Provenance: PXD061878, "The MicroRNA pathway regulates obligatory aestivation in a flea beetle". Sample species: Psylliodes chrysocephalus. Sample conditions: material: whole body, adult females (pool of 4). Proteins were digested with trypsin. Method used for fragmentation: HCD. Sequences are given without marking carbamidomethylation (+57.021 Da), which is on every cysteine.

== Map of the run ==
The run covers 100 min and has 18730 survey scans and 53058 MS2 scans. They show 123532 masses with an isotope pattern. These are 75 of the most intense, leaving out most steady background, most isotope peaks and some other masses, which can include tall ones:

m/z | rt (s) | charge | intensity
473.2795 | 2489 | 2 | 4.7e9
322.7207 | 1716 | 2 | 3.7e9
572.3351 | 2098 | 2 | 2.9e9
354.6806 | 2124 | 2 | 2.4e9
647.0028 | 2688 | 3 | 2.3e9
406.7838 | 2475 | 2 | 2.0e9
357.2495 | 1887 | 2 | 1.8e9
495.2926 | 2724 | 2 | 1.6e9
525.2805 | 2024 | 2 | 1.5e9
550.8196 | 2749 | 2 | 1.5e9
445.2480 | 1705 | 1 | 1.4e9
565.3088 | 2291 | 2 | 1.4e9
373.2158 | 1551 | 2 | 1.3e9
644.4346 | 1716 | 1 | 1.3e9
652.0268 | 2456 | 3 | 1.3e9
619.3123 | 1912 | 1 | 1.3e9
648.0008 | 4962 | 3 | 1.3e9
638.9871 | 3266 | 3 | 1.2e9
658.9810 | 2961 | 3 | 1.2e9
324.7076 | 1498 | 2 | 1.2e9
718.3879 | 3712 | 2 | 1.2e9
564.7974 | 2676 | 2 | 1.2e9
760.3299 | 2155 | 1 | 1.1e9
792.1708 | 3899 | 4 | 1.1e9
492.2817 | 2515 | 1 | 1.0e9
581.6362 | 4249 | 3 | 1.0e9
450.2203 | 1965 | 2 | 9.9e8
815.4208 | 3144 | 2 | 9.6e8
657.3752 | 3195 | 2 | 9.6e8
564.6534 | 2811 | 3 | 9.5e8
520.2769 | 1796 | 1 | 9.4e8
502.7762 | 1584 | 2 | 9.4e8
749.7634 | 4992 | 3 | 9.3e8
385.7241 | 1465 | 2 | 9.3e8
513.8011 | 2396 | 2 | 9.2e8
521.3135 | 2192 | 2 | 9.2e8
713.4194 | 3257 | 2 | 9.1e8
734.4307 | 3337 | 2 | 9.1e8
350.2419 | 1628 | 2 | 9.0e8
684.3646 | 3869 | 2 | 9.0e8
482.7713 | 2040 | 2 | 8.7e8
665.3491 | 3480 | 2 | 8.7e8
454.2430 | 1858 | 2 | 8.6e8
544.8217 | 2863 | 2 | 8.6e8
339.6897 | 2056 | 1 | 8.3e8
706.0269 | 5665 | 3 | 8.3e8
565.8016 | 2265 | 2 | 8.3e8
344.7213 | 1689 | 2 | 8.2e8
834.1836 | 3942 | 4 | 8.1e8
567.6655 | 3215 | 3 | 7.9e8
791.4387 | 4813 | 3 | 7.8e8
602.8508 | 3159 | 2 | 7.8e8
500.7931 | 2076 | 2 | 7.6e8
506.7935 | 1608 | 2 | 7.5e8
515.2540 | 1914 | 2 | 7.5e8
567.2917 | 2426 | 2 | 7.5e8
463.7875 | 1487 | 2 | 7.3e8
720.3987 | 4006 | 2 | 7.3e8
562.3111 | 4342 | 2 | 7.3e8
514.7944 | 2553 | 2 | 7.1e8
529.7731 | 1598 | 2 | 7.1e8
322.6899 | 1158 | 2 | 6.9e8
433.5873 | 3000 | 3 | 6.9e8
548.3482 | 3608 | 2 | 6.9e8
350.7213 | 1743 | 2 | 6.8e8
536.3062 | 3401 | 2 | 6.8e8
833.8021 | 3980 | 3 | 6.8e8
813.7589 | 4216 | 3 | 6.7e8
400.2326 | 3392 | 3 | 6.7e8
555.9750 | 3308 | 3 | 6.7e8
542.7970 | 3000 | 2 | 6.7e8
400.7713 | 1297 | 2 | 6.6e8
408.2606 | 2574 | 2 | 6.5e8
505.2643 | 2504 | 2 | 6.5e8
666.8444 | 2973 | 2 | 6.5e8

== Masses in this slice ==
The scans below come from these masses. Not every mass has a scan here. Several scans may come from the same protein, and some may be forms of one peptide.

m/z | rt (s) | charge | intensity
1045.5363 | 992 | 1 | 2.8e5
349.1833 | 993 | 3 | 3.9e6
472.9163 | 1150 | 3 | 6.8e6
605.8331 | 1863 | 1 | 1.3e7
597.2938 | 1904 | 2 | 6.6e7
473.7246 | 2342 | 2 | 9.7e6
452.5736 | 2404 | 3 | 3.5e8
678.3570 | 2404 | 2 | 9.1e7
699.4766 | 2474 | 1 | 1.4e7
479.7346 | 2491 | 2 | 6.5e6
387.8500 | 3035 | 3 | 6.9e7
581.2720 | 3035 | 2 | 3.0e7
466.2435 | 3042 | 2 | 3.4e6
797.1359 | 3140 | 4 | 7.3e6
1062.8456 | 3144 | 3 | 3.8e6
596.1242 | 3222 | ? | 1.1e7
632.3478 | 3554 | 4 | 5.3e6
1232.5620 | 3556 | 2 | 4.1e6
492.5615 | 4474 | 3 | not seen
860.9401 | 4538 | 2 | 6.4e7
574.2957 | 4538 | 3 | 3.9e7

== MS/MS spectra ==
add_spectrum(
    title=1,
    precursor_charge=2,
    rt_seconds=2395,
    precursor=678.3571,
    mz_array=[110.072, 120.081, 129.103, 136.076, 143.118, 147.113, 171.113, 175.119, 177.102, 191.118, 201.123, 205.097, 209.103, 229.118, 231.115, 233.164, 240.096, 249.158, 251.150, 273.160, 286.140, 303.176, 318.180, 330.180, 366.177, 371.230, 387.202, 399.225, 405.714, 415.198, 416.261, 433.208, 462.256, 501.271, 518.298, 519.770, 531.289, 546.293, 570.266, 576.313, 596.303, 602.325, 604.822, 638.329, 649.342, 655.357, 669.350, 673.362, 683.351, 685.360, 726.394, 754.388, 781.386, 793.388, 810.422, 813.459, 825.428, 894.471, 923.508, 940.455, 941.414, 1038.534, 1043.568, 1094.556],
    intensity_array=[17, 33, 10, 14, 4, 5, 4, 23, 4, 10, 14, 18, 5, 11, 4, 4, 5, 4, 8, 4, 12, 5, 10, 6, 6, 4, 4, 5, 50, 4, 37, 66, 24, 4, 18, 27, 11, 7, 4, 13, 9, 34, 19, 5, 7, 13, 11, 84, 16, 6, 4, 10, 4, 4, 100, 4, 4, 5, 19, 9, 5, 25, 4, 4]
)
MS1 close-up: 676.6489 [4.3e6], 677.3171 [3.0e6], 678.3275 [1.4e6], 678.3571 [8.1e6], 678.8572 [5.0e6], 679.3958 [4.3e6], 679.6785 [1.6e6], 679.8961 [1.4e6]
Suggested sequence: FGIDIHAADIQR
Confidence: near certain, 99%
Not ruled out: n/a
From: Peroxidase (PSYICH_LOCUS11006, A0A9P0GCZ4)
Peaks accounted for: H immonium (110.072), F immonium (120.081), internal GI-CO (143.118), internal GI (171.113), y1 (175.119), a2 (177.102), internal ID-CO (201.123), b2 (205.097), internal HA (209.103), internal ID (229.118), internal IH (251.150), internal GID (286.140), y2 (303.176), b3 (318.180), internal DIH (366.177), internal GIDI (399.225), y7(2+) (405.714), b4-H2O (415.198), y3 (416.261), b4 (433.208), y8(2+) (462.256), a5 (518.298), y9(2+) (519.770), y4 (531.289), b5 (546.293), y10(2+) (576.313), y11-NH3(2+) (596.303), y5 (602.325), y11(2+) (604.822), y6-H2O (655.357), precursor-H2O(2+) (669.350), y6 (673.362), b6 (683.351), a7 (726.394), b7 (754.388), y7-NH3 (793.388), y7 (810.422), b8 (825.428), y8 (923.508), b9 (940.455), y9 (1038.534)

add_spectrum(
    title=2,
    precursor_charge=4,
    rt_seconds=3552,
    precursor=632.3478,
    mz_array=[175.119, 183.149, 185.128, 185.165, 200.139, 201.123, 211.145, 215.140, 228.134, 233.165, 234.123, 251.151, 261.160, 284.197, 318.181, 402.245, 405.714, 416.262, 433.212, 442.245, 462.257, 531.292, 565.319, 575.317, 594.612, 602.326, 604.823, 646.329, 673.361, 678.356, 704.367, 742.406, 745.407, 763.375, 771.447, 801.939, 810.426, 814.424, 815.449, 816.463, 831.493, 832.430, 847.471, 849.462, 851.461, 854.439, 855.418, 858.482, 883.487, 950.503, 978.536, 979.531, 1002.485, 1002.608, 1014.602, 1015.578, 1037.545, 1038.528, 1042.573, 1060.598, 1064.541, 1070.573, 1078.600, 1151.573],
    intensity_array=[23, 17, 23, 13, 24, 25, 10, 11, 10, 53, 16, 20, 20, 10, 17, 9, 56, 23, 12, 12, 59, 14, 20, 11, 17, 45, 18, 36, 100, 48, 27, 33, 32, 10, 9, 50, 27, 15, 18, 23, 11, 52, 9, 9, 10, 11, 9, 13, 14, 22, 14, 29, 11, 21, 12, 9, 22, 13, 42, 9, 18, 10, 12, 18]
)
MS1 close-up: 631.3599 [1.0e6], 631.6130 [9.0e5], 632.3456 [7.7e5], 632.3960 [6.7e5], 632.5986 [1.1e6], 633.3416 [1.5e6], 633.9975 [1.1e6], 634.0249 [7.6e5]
Suggested sequence: NLRFDVSPLKFGIDIHAADIQR picked at isotope +1
Confidence: near certain, 99%
Not ruled out: n/a
From: Peroxidase (PSYICH_LOCUS11006, A0A9P0GCZ4)
Peaks accounted for: y1 (175.119), internal PL-CO (183.149), a2 (200.139), internal PL (211.145), b2 (228.134), internal IH (251.151), internal FGI (318.181), y7(2+) (405.714), y3 (416.262), y8(2+) (462.257), y4 (531.292), y15(3+) (565.319), y20(4+) (575.317), y5 (602.326), y11(2+) (604.823), b5 (646.329), y6 (673.361), y12(2+) (678.356), y13(2+) (742.406), b6 (745.407), b14(2+) (801.939), y7 (810.426), b7-H2O (814.424), b7 (832.430), y15(2+) (847.471), b15-H2O(2+) (849.462), b15(2+) (858.482), y9 (1038.528), b9 (1042.573)

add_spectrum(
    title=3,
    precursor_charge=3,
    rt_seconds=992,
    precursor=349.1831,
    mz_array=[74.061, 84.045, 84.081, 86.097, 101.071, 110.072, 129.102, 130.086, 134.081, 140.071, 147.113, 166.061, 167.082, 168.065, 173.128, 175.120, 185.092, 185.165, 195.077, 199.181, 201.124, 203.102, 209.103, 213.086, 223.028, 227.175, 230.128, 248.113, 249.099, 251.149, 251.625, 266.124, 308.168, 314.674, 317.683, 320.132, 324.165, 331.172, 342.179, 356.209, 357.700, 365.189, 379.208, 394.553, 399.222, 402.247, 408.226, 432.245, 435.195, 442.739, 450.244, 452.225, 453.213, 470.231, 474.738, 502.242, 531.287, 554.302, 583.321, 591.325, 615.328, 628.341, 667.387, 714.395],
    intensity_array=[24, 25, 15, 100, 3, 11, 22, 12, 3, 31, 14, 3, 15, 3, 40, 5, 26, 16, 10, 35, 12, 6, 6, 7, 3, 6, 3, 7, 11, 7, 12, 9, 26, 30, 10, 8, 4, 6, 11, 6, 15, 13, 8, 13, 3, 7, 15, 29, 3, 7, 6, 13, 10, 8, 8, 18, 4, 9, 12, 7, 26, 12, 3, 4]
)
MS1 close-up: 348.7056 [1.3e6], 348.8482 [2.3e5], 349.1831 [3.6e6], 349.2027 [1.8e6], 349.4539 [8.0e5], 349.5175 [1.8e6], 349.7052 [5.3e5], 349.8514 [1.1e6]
Suggested sequence: ETTVLHSMK
Confidence: near certain, 99%
Not ruled out: n/a
From: Peroxidase (PSYICH_LOCUS11006, A0A9P0GCZ4)
Peaks accounted for: y1(2+) (74.061), E-H2O immonium (84.045), K-NH3 immonium (84.081), L/I immonium (86.097), H immonium (110.072), y1-H2O (129.102), y1-NH3 (130.086), y1 (147.113), a2 (203.102), b2-H2O (213.086), y4(2+) (251.625), y5(2+) (308.168), y6(2+) (357.700), y3 (365.189), y7-H2O(2+) (399.222), y7(2+) (408.226), y8-NH3(2+) (450.244), y4 (502.242), y5 (615.328), y6 (714.395)

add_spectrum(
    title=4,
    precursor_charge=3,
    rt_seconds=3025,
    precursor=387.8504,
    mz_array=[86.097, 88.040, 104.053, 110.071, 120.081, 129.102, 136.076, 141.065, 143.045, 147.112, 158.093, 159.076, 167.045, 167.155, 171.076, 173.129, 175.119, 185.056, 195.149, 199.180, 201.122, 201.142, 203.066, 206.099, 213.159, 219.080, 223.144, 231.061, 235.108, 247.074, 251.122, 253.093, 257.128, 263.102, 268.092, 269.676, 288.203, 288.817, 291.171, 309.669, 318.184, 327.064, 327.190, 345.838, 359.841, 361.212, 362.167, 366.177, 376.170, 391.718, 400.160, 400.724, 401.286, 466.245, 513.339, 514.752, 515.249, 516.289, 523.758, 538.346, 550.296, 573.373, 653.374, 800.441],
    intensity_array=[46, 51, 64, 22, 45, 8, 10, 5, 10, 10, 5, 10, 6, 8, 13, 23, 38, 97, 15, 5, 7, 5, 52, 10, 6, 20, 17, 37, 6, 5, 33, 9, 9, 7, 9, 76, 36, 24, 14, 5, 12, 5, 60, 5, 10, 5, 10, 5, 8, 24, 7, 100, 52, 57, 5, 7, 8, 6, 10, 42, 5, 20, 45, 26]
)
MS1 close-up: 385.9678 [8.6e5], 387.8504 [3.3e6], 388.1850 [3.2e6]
Suggested sequence: DDMFDHLIR
Confidence: near certain, 99%
Not ruled out: n/a
From: Peroxidase (PSYICH_LOCUS11006, A0A9P0GCZ4)
Peaks accounted for: L/I immonium (86.097), a1 (88.040), M immonium (104.053), H immonium (110.071), F immonium (120.081), y1-NH3 (158.093), y1 (175.119), a2 (203.066), internal DM-CO (219.080), b2 (231.061), internal FD-CO (235.108), internal DM (247.074), internal DH (253.093), internal FD (263.102), y4(2+) (269.676), y2 (288.203), y5-H2O(2+) (318.184), y5(2+) (327.190), internal DHL (366.177), y6-H2O(2+) (391.718), internal FDH (400.160), y6(2+) (400.724), y3 (401.286), y7(2+) (466.245), y8-H2O(2+) (514.752), y8-NH3(2+) (515.249), y8(2+) (523.758), y4 (538.346), y5 (653.374), y6 (800.441)

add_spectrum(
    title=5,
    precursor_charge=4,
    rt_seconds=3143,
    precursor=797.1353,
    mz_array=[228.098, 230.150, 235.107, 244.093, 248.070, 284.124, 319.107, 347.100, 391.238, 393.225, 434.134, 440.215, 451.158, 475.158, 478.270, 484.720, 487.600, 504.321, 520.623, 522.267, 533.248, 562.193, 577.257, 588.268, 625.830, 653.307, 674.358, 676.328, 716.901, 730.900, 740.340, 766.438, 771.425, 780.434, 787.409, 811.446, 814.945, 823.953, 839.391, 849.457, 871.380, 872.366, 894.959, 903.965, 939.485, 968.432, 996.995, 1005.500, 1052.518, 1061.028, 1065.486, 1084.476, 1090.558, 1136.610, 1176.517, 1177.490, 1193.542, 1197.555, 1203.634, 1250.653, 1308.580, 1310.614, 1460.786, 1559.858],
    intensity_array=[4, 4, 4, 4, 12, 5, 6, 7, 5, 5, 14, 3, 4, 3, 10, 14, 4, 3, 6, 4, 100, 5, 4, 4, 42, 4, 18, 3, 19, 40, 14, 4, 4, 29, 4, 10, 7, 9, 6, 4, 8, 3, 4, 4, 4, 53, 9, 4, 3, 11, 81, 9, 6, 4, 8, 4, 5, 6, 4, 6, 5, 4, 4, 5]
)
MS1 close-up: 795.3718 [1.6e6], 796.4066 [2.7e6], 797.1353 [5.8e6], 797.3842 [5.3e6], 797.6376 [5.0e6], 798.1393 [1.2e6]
Suggested sequence: YATKPIHPIDNPIVSCADQPPMSMEAFR
Confidence: near certain, 99%
Not ruled out: n/a
From: Peroxidase (PSYICH_LOCUS11006, A0A9P0GCZ4)
Peaks accounted for: internal TK (230.150), b2 (235.107), internal DQ (244.093), internal SC (248.070), internal SCA (319.107), internal CAD (347.100), y3 (393.225), internal SCAD (434.134), internal PIDN (440.215), internal CADQ (475.158), y8(2+) (484.720), b13(3+) (487.600), b14(3+) (520.623), y4 (522.267), y9(2+) (533.248), y10-H2O(2+) (588.268), b11(2+) (625.830), y5 (653.307), b12(2+) (674.358), b13(2+) (730.900), y6 (740.340), b14-H2O(2+) (771.425), b14(2+) (780.434), b7 (811.446), b15-H2O(2+) (814.945), b15(2+) (823.953), y7 (871.380), b16-H2O(2+) (894.959), b16(2+) (903.965), b17(2+) (939.485), y8 (968.432), b18(2+) (996.995), b19-NH3(2+) (1052.518), b19(2+) (1061.028), y9 (1065.486), b10 (1136.610), y10-NH3 (1176.517), y10 (1193.542), b11 (1250.653), y11 (1308.580), b13 (1460.786), b14 (1559.858)

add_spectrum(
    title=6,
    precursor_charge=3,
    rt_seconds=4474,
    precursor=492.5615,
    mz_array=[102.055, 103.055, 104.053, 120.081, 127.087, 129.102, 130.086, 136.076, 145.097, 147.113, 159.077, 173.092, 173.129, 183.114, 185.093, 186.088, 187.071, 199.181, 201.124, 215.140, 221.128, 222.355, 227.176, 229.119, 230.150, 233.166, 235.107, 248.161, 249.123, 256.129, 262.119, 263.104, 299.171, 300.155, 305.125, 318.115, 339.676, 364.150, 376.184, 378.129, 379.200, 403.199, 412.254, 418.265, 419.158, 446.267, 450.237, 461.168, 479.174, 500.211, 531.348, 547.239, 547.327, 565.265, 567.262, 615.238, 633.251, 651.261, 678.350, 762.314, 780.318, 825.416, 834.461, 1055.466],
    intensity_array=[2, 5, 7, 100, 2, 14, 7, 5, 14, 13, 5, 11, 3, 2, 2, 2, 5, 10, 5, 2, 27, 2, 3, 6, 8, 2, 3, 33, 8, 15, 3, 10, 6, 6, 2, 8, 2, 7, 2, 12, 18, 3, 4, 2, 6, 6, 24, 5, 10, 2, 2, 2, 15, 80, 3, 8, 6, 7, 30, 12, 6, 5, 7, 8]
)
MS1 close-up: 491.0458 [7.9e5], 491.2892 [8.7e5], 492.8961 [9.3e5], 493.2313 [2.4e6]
Suggested sequence: ATTFDDFLDAMTK
Confidence: near certain, 99%
Not ruled out: n/a
From: Peroxidase (PSYICH_LOCUS11006, A0A9P0GCZ4)
Peaks accounted for: M immonium (104.053), F immonium (120.081), y1-H2O (129.102), y1-NH3 (130.086), a2 (145.097), y1 (147.113), internal DA-CO (159.077), b2 (173.092), internal DA (187.071), internal LD-CO (201.124), internal TF-CO (221.128), internal LD (229.119), y2-H2O (230.150), internal FD-CO (235.107), y2 (248.161), internal TF (249.123), b3-H2O (256.129), internal FD (263.104), internal LDA (300.155), y6(2+) (339.676), internal TFD (364.150), internal DFL (376.184), internal FDD (378.129), y3 (379.200), b4-H2O (403.199), internal DAMT (419.158), y4 (450.237), internal TFDD (479.174), y5 (565.265), b6-H2O (633.251), b6 (651.261), y6 (678.350), b7-H2O (780.318), y7 (825.416), y9 (1055.466)

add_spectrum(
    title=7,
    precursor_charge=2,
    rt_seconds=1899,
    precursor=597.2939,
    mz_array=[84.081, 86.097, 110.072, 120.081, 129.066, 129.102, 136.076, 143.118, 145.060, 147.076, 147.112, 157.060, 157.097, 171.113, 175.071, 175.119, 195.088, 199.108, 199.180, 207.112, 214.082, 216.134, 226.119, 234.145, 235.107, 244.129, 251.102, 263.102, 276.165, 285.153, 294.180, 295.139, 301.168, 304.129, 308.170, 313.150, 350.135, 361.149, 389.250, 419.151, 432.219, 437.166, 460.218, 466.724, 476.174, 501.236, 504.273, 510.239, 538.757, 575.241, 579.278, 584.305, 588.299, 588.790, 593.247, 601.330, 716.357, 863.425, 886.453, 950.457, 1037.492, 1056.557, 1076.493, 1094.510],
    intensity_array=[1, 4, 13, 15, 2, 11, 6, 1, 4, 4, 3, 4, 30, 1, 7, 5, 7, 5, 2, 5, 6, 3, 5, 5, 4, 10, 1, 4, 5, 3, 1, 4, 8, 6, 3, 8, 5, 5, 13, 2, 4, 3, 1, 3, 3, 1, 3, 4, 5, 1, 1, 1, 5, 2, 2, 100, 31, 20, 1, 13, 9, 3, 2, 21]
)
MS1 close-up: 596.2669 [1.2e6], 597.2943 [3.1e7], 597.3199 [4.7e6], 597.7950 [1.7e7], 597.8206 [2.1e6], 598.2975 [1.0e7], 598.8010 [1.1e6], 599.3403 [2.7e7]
Suggested sequence: VGSSFDPDLTR
Confidence: near certain, 99%
Not ruled out: n/a
From: Peroxidase (PSYICH_LOCUS11006, A0A9P0GCZ4)
Peaks accounted for: L/I immonium (86.097), F immonium (120.081), a2 (129.102), internal GS (145.060), internal SS-CO (147.076), internal SS-H2O (157.060), b2 (157.097), internal SS (175.071), y1 (175.119), internal SF-CO (207.112), a3 (216.134), b3-H2O (226.119), internal SF (235.107), b3 (244.129), internal FD (263.102), y2 (276.165), y5(2+) (301.168), b4-H2O (313.150), internal SFD (350.135), y3 (389.250), y7(2+) (432.219), internal SSFD (437.166), b5-H2O (460.218), y8-H2O(2+) (466.724), y4 (504.273), y9-H2O(2+) (510.239), y10-H2O(2+) (538.757), b6-H2O (575.241), y5-NH3 (584.305), y5 (601.330), y6 (716.357), y7 (863.425), y8 (950.457), y9 (1037.492), y10-H2O (1076.493), y10 (1094.510)

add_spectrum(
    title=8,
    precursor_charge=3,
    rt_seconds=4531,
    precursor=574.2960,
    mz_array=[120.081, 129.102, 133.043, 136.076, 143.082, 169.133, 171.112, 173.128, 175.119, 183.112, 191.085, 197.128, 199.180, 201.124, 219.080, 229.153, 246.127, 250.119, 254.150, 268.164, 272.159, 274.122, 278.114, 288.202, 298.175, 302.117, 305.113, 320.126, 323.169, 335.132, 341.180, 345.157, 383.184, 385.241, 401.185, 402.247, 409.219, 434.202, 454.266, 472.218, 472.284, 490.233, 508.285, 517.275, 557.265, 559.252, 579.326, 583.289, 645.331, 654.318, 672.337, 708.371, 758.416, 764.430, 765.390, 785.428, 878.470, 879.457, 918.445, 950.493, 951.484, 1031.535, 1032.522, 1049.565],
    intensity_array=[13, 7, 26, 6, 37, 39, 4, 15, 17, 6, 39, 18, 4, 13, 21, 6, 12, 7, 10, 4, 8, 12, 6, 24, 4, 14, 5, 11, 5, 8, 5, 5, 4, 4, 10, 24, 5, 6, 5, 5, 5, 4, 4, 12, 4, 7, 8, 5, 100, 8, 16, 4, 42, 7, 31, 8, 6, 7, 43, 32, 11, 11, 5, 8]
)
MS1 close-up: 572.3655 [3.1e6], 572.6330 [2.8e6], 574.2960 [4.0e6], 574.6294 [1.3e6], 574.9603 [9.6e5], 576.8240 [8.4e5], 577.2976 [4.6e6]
Suggested sequence: SMTVASLLCLAGDNIR
Confidence: near certain, 99%
Not ruled out: n/a
From: Peroxidase (PSYICH_LOCUS11006, A0A9P0GCZ4)
Peaks accounted for: C(cam) immonium (133.043), internal VA (171.112), internal TV-CO (173.128), y1 (175.119), internal TV-H2O (183.112), a2 (191.085), internal TV (201.124), b2 (219.080), internal LC-CO (246.127), internal TVA-H2O (254.150), internal TVA (272.159), internal LC (274.122), y2 (288.202), b3-H2O (302.117), b3 (320.126), y6(2+) (323.169), internal CLA (345.157), b4-H2O (401.185), y3 (402.247), b5-H2O (472.218), b5 (490.233), y4 (517.275), y5-NH3 (557.265), b6-H2O (559.252), y6 (645.331), b7-H2O (672.337), y7 (758.416), b8-H2O (785.428), y8 (918.445), y9 (1031.535)

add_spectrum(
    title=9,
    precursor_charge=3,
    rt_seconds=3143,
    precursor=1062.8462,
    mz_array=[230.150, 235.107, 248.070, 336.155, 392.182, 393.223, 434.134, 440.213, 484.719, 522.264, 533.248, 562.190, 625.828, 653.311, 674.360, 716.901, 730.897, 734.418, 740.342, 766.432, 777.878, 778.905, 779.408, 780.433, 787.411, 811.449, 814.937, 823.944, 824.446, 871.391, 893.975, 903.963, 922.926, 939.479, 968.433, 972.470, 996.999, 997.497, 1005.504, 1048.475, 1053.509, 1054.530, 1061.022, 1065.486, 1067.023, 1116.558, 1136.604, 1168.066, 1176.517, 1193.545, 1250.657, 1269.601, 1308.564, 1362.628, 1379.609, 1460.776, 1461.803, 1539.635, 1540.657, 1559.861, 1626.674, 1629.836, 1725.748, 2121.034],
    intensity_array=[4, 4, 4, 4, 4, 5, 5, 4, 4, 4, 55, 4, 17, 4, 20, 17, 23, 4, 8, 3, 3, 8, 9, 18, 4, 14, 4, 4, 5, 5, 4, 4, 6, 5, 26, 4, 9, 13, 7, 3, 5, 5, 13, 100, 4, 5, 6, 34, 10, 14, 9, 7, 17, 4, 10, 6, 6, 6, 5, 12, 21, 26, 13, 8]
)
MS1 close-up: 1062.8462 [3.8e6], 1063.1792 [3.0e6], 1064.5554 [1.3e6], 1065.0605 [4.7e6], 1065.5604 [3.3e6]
Suggested sequence: YATKPIHPIDNPIVSCADQPPMSMEAFR picked at isotope +1
Confidence: near certain, 99%
Not ruled out: n/a
From: Peroxidase (PSYICH_LOCUS11006, A0A9P0GCZ4)
Peaks accounted for: internal TK (230.150), b2 (235.107), internal SC (248.070), b3 (336.155), y3 (393.223), internal SCAD (434.134), internal PIDN (440.213), y8(2+) (484.719), y4 (522.264), y9(2+) (533.248), b11(2+) (625.828), y5 (653.311), b12(2+) (674.360), b13(2+) (730.897), y6 (740.342), b14(2+) (780.433), b7 (811.449), b15-H2O(2+) (814.937), b15(2+) (823.944), b15(2+)+i (824.446), y7 (871.391), b16(2+) (903.963), b17(2+) (939.479), y8 (968.433), b18(2+) (996.999), b18(2+)+i (997.497), y9-NH3 (1048.475), b19(2+) (1061.022), y9 (1065.486), b10 (1136.604), y10-NH3 (1176.517), y10 (1193.545), b11 (1250.657), y11 (1308.564), y12 (1379.609), b13 (1460.776), y13 (1539.635), b14 (1559.861), y14 (1626.674), b15-NH3 (1629.836), y15 (1725.748), b19 (2121.034)

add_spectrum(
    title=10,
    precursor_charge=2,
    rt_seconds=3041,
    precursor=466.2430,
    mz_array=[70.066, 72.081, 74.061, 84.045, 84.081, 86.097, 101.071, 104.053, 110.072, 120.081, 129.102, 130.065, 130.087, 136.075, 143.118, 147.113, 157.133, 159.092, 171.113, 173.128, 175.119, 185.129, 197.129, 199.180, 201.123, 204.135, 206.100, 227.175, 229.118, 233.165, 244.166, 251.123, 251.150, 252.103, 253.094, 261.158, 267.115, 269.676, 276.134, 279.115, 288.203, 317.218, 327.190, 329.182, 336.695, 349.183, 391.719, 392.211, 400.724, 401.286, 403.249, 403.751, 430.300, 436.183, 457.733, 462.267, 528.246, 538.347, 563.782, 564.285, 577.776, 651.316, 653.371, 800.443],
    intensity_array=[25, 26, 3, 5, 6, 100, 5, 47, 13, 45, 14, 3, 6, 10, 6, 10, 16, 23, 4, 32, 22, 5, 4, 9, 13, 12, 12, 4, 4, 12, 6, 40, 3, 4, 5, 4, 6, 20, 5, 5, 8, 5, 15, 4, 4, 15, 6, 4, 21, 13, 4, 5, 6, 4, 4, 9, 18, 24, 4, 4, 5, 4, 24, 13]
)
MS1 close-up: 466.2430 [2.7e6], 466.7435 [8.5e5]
Against scan 4, this peptide measures about 230.06 Da lighter. Recurring here: scan 4's y2, y3, y4, y4(2+), y5, y5(2+), y6 and y6(2+).
Suggested sequence: MFDHLIR
Confidence: near certain, 99%
Not ruled out: n/a
From: Peroxidase (PSYICH_LOCUS11006, A0A9P0GCZ4)
Peaks accounted for: L/I immonium (86.097), M immonium (104.053), H immonium (110.072), F immonium (120.081), y1 (175.119), internal LI-CO (199.180), internal LI (227.175), a2 (251.123), internal HL (251.150), internal DH (253.094), y4(2+) (269.676), b2 (279.115), y2 (288.203), y5(2+) (327.190), y6-H2O(2+) (391.719), y6-NH3(2+) (392.211), y6(2+) (400.724), y3 (401.286), precursor-NH3(2+) (457.733), y4 (538.347), y5 (653.371), y6 (800.443)

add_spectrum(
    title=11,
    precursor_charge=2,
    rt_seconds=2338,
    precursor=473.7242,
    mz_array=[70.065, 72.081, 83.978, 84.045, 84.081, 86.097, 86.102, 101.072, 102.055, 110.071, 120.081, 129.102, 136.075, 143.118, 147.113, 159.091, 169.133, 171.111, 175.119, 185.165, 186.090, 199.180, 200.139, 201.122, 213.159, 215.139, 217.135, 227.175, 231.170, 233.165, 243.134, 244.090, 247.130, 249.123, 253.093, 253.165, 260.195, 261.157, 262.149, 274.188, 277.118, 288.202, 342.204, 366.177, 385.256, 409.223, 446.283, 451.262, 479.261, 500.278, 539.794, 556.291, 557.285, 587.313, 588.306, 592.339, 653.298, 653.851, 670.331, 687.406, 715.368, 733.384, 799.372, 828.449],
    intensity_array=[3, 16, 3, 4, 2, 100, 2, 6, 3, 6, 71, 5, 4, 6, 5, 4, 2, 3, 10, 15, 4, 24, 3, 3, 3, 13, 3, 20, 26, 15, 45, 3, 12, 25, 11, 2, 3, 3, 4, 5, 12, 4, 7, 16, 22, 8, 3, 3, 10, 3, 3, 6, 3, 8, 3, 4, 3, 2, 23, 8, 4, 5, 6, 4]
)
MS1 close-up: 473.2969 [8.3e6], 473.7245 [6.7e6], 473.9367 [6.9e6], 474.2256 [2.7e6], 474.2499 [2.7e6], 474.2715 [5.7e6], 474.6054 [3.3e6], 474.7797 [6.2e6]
Suggested sequence: FENFFSR
Confidence: very likely, 90%
Not ruled out: n/a
From: Peroxidase (PSYICH_LOCUS11006, A0A9P0GCZ4)
Peaks accounted for: E-H2O immonium (84.045), E immonium (102.055), F immonium (120.081), y1 (175.119), a2 (249.123), y2 (262.149), b2 (277.118), y3 (409.223), y4 (556.291), y5-NH3 (653.298), y5 (670.331), y6 (799.372)

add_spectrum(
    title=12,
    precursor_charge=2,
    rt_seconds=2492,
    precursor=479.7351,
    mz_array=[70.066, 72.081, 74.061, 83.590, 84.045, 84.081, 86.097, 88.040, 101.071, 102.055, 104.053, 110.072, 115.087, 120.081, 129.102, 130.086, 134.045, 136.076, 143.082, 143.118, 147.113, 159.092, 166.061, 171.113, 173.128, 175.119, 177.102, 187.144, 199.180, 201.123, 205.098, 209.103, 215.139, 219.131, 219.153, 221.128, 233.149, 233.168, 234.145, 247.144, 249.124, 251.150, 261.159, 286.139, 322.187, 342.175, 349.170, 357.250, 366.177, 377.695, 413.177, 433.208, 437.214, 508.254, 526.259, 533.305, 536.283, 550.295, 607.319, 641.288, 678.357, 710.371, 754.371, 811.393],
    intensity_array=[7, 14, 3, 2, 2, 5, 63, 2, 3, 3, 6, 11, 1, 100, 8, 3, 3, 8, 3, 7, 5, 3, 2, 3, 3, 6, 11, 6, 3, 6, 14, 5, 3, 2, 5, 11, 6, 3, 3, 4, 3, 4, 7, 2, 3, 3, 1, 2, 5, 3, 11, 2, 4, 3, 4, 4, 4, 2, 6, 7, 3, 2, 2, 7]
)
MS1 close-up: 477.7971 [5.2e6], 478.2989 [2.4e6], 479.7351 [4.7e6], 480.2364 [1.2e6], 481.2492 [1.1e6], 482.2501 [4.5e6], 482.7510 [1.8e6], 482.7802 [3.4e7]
Against scan 1, this peptide measures about 397.24 Da lighter. Recurring here: scan 1's b2 and b4. Shifted by that mass: that scan's y4 to 134.045 (y1 here), y7 to 413.177 (y4 here), y8 to 526.259 (y5 here), y9 to 641.288 (y6 here).
Suggested sequence: FGIDIHAAD
Confidence: near certain, 99%
Not ruled out: n/a
From: Peroxidase (PSYICH_LOCUS11006, A0A9P0GCZ4)
Peaks accounted for: L/I immonium (86.097), D immonium (88.040), H immonium (110.072), internal AA-CO (115.087), F immonium (120.081), y1 (134.045), internal AA (143.082), internal GI-CO (143.118), internal GI (171.113), a2 (177.102), b2 (205.098), internal HA (209.103), internal IH (251.150), internal GID (286.139), internal IHA (322.187), b6(2+) (342.175), internal DIH (366.177), b7(2+) (377.695), y4 (413.177), b4 (433.208), internal DIHA (437.214), y5-H2O (508.254), y5 (526.259), y6 (641.288), y7 (754.371), y8 (811.393)

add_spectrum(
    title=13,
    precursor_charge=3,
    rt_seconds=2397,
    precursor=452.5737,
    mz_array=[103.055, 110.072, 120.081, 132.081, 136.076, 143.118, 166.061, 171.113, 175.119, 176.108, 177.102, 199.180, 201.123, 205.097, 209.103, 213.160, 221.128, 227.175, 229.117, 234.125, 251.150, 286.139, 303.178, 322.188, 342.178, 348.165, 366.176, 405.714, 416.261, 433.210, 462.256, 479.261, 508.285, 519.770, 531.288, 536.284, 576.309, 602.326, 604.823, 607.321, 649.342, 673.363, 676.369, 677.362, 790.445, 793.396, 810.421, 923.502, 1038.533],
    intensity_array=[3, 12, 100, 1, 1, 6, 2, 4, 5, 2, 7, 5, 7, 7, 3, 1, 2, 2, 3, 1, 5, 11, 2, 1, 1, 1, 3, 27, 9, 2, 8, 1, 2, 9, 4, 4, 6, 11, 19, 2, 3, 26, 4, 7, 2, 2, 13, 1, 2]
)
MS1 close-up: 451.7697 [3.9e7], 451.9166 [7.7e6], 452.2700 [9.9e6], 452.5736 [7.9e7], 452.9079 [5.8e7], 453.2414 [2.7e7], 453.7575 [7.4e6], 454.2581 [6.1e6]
Same neutral mass as scan 1, in a different charge state and at about the same time. Recurring here: scan 1's y7, y7(2+), y8, y8(2+), y9, y9(2+), y10(2+) and y11(2+).
Suggested sequence: FGIDIHAADIQR
Confidence: near certain, 99%
Not ruled out: n/a
From: Peroxidase (PSYICH_LOCUS11006, A0A9P0GCZ4)
Peaks accounted for: H immonium (110.072), F immonium (120.081), internal GI-CO (143.118), internal GI (171.113), y1 (175.119), a2 (177.102), internal ID-CO (201.123), b2 (205.097), internal HA (209.103), internal ID (229.117), internal IH (251.150), internal GID (286.139), y2 (303.178), internal IHA (322.188), b6(2+) (342.178), internal DIH (366.176), y7(2+) (405.714), y3 (416.261), b4 (433.210), y8(2+) (462.256), internal IDIH (479.261), y9(2+) (519.770), y4 (531.288), y10(2+) (576.309), y5 (602.326), y11(2+) (604.823), y6 (673.363), y7-NH3 (793.396), y7 (810.421), y8 (923.502), y9 (1038.533)

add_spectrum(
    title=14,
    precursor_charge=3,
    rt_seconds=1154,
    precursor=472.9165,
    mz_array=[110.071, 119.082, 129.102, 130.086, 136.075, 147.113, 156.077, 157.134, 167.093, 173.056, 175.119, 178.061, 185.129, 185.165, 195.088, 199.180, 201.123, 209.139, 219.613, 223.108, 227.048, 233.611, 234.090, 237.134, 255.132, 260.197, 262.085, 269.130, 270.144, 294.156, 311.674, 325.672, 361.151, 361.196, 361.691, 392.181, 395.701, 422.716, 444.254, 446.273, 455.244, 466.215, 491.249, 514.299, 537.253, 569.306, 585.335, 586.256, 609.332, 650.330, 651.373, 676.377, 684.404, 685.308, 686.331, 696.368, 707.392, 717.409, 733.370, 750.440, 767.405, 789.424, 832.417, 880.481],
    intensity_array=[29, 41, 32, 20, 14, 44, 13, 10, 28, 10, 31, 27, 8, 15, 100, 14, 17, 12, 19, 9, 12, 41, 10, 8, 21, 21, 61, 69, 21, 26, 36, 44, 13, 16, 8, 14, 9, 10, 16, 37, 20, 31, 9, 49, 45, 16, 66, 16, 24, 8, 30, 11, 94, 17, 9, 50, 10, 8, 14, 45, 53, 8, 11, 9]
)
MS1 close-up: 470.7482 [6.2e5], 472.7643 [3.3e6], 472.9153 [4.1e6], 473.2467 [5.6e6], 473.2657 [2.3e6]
Suggested sequence: GRDHALASYSAIR
Confidence: near certain, 99%
Not ruled out: n/a
From: Peroxidase (PSYICH_LOCUS11006, A0A9P0GCZ4)
Peaks accounted for: H immonium (110.071), Y immonium (136.075), b3-H2O(2+) (156.077), y1 (175.119), b4(2+) (233.611), b5(2+) (269.130), b6(2+) (325.672), b8-H2O(2+) (395.701), y4 (446.273), b4 (466.215), b5 (537.253), y5 (609.332), b6 (650.330), y6 (696.368), y7 (767.405), y8 (880.481)
Likely co-fragmented peptide: TCVAPIER (2+), giving b2 (262.085), b3 (361.151), y4 (514.299), y5 (585.335), y6 (684.404)

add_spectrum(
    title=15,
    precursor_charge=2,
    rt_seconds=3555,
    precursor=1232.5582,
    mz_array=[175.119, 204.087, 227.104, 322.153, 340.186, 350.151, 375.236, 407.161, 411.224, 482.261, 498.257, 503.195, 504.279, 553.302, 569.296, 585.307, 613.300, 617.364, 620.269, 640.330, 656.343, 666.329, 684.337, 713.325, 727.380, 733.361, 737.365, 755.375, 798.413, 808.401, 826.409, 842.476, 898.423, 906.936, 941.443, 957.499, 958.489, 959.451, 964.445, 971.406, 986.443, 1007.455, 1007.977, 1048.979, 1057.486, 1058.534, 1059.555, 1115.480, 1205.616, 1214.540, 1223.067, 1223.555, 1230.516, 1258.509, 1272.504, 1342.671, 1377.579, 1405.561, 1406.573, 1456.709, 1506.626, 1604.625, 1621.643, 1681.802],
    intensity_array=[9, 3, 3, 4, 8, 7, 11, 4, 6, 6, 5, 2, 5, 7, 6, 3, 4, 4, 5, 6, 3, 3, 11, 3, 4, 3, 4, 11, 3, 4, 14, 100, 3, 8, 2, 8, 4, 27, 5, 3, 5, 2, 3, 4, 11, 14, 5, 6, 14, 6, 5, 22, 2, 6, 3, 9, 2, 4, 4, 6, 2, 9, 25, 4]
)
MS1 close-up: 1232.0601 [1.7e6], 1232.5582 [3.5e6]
Suggested sequence: YWWDNNQNHFTDPQLESIR picked at isotope +1
Confidence: near certain, 99%
Not ruled out: n/a
From: Peroxidase (PSYICH_LOCUS11006, A0A9P0GCZ4)
Peaks accounted for: y1 (175.119), a2 (322.153), b2 (350.151), y3 (375.236), y4 (504.279), y5 (617.364), y7 (842.476), y15-NH3(2+) (898.423), y15(2+) (906.936), y8 (957.499), y16(2+) (964.445), b15-H2O(2+) (971.406), y17-NH3(2+) (1048.979), y17(2+) (1057.486), y9 (1058.534), y10 (1205.616), precursor-H2O(2+) (1223.067), precursor-NH3(2+) (1223.555), b9 (1258.509), y11 (1342.671), a10 (1377.579), b10 (1405.561), b10+i (1406.573), y12 (1456.709), b11 (1506.626), b12-NH3 (1604.625), b12 (1621.643), y14-NH3 (1681.802)

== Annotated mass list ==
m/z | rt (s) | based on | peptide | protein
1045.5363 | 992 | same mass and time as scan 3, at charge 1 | ETTVLHSMK | Peroxidase (A0A9P0GCZ4)
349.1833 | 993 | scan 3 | ETTVLHSMK | Peroxidase (A0A9P0GCZ4)
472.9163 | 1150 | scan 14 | GRDHALASYSAIR | Peroxidase (A0A9P0GCZ4)
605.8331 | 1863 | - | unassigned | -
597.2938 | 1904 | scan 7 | VGSSFDPDLTR | Peroxidase (A0A9P0GCZ4)
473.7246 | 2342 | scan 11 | FENFFSR | Peroxidase (A0A9P0GCZ4)
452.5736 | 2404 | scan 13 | FGIDIHAADIQR | Peroxidase (A0A9P0GCZ4)
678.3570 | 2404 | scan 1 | FGIDIHAADIQR | Peroxidase (A0A9P0GCZ4)
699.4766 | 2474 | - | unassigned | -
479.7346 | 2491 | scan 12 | FGIDIHAAD | Peroxidase (A0A9P0GCZ4)
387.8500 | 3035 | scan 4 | DDMFDHLIR | Peroxidase (A0A9P0GCZ4)
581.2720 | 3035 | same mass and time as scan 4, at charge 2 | DDMFDHLIR | Peroxidase (A0A9P0GCZ4)
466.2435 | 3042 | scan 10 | MFDHLIR | Peroxidase (A0A9P0GCZ4)
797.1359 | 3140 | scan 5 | YATKPIHPIDNPIVSCADQPPMSMEAFR | Peroxidase (A0A9P0GCZ4)
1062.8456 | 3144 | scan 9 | YATKPIHPIDNPIVSCADQPPMSMEAFR picked at isotope +1 | Peroxidase (A0A9P0GCZ4)
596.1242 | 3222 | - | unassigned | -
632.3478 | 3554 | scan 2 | NLRFDVSPLKFGIDIHAADIQR picked at isotope +1 | Peroxidase (A0A9P0GCZ4)
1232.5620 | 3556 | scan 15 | YWWDNNQNHFTDPQLESIR picked at isotope +1 | Peroxidase (A0A9P0GCZ4)
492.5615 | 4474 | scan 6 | ATTFDDFLDAMTK | Peroxidase (A0A9P0GCZ4)
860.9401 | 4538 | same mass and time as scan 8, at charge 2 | SMTVASLLCLAGDNIR | Peroxidase (A0A9P0GCZ4)
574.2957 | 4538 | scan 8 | SMTVASLLCLAGDNIR | Peroxidase (A0A9P0GCZ4)

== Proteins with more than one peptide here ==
- Scans 1, 2, 3, 4, 5, 6, 7, 8, 9, 10, 11, 12, 13, 14 and 15: 13 peptides of Peroxidase (PSYICH_LOCUS11006, A0A9P0GCZ4). These scans cover residues 397-405, 415-460, 468-480, 534-568, 573-609 and 612-618 of its 622 residues.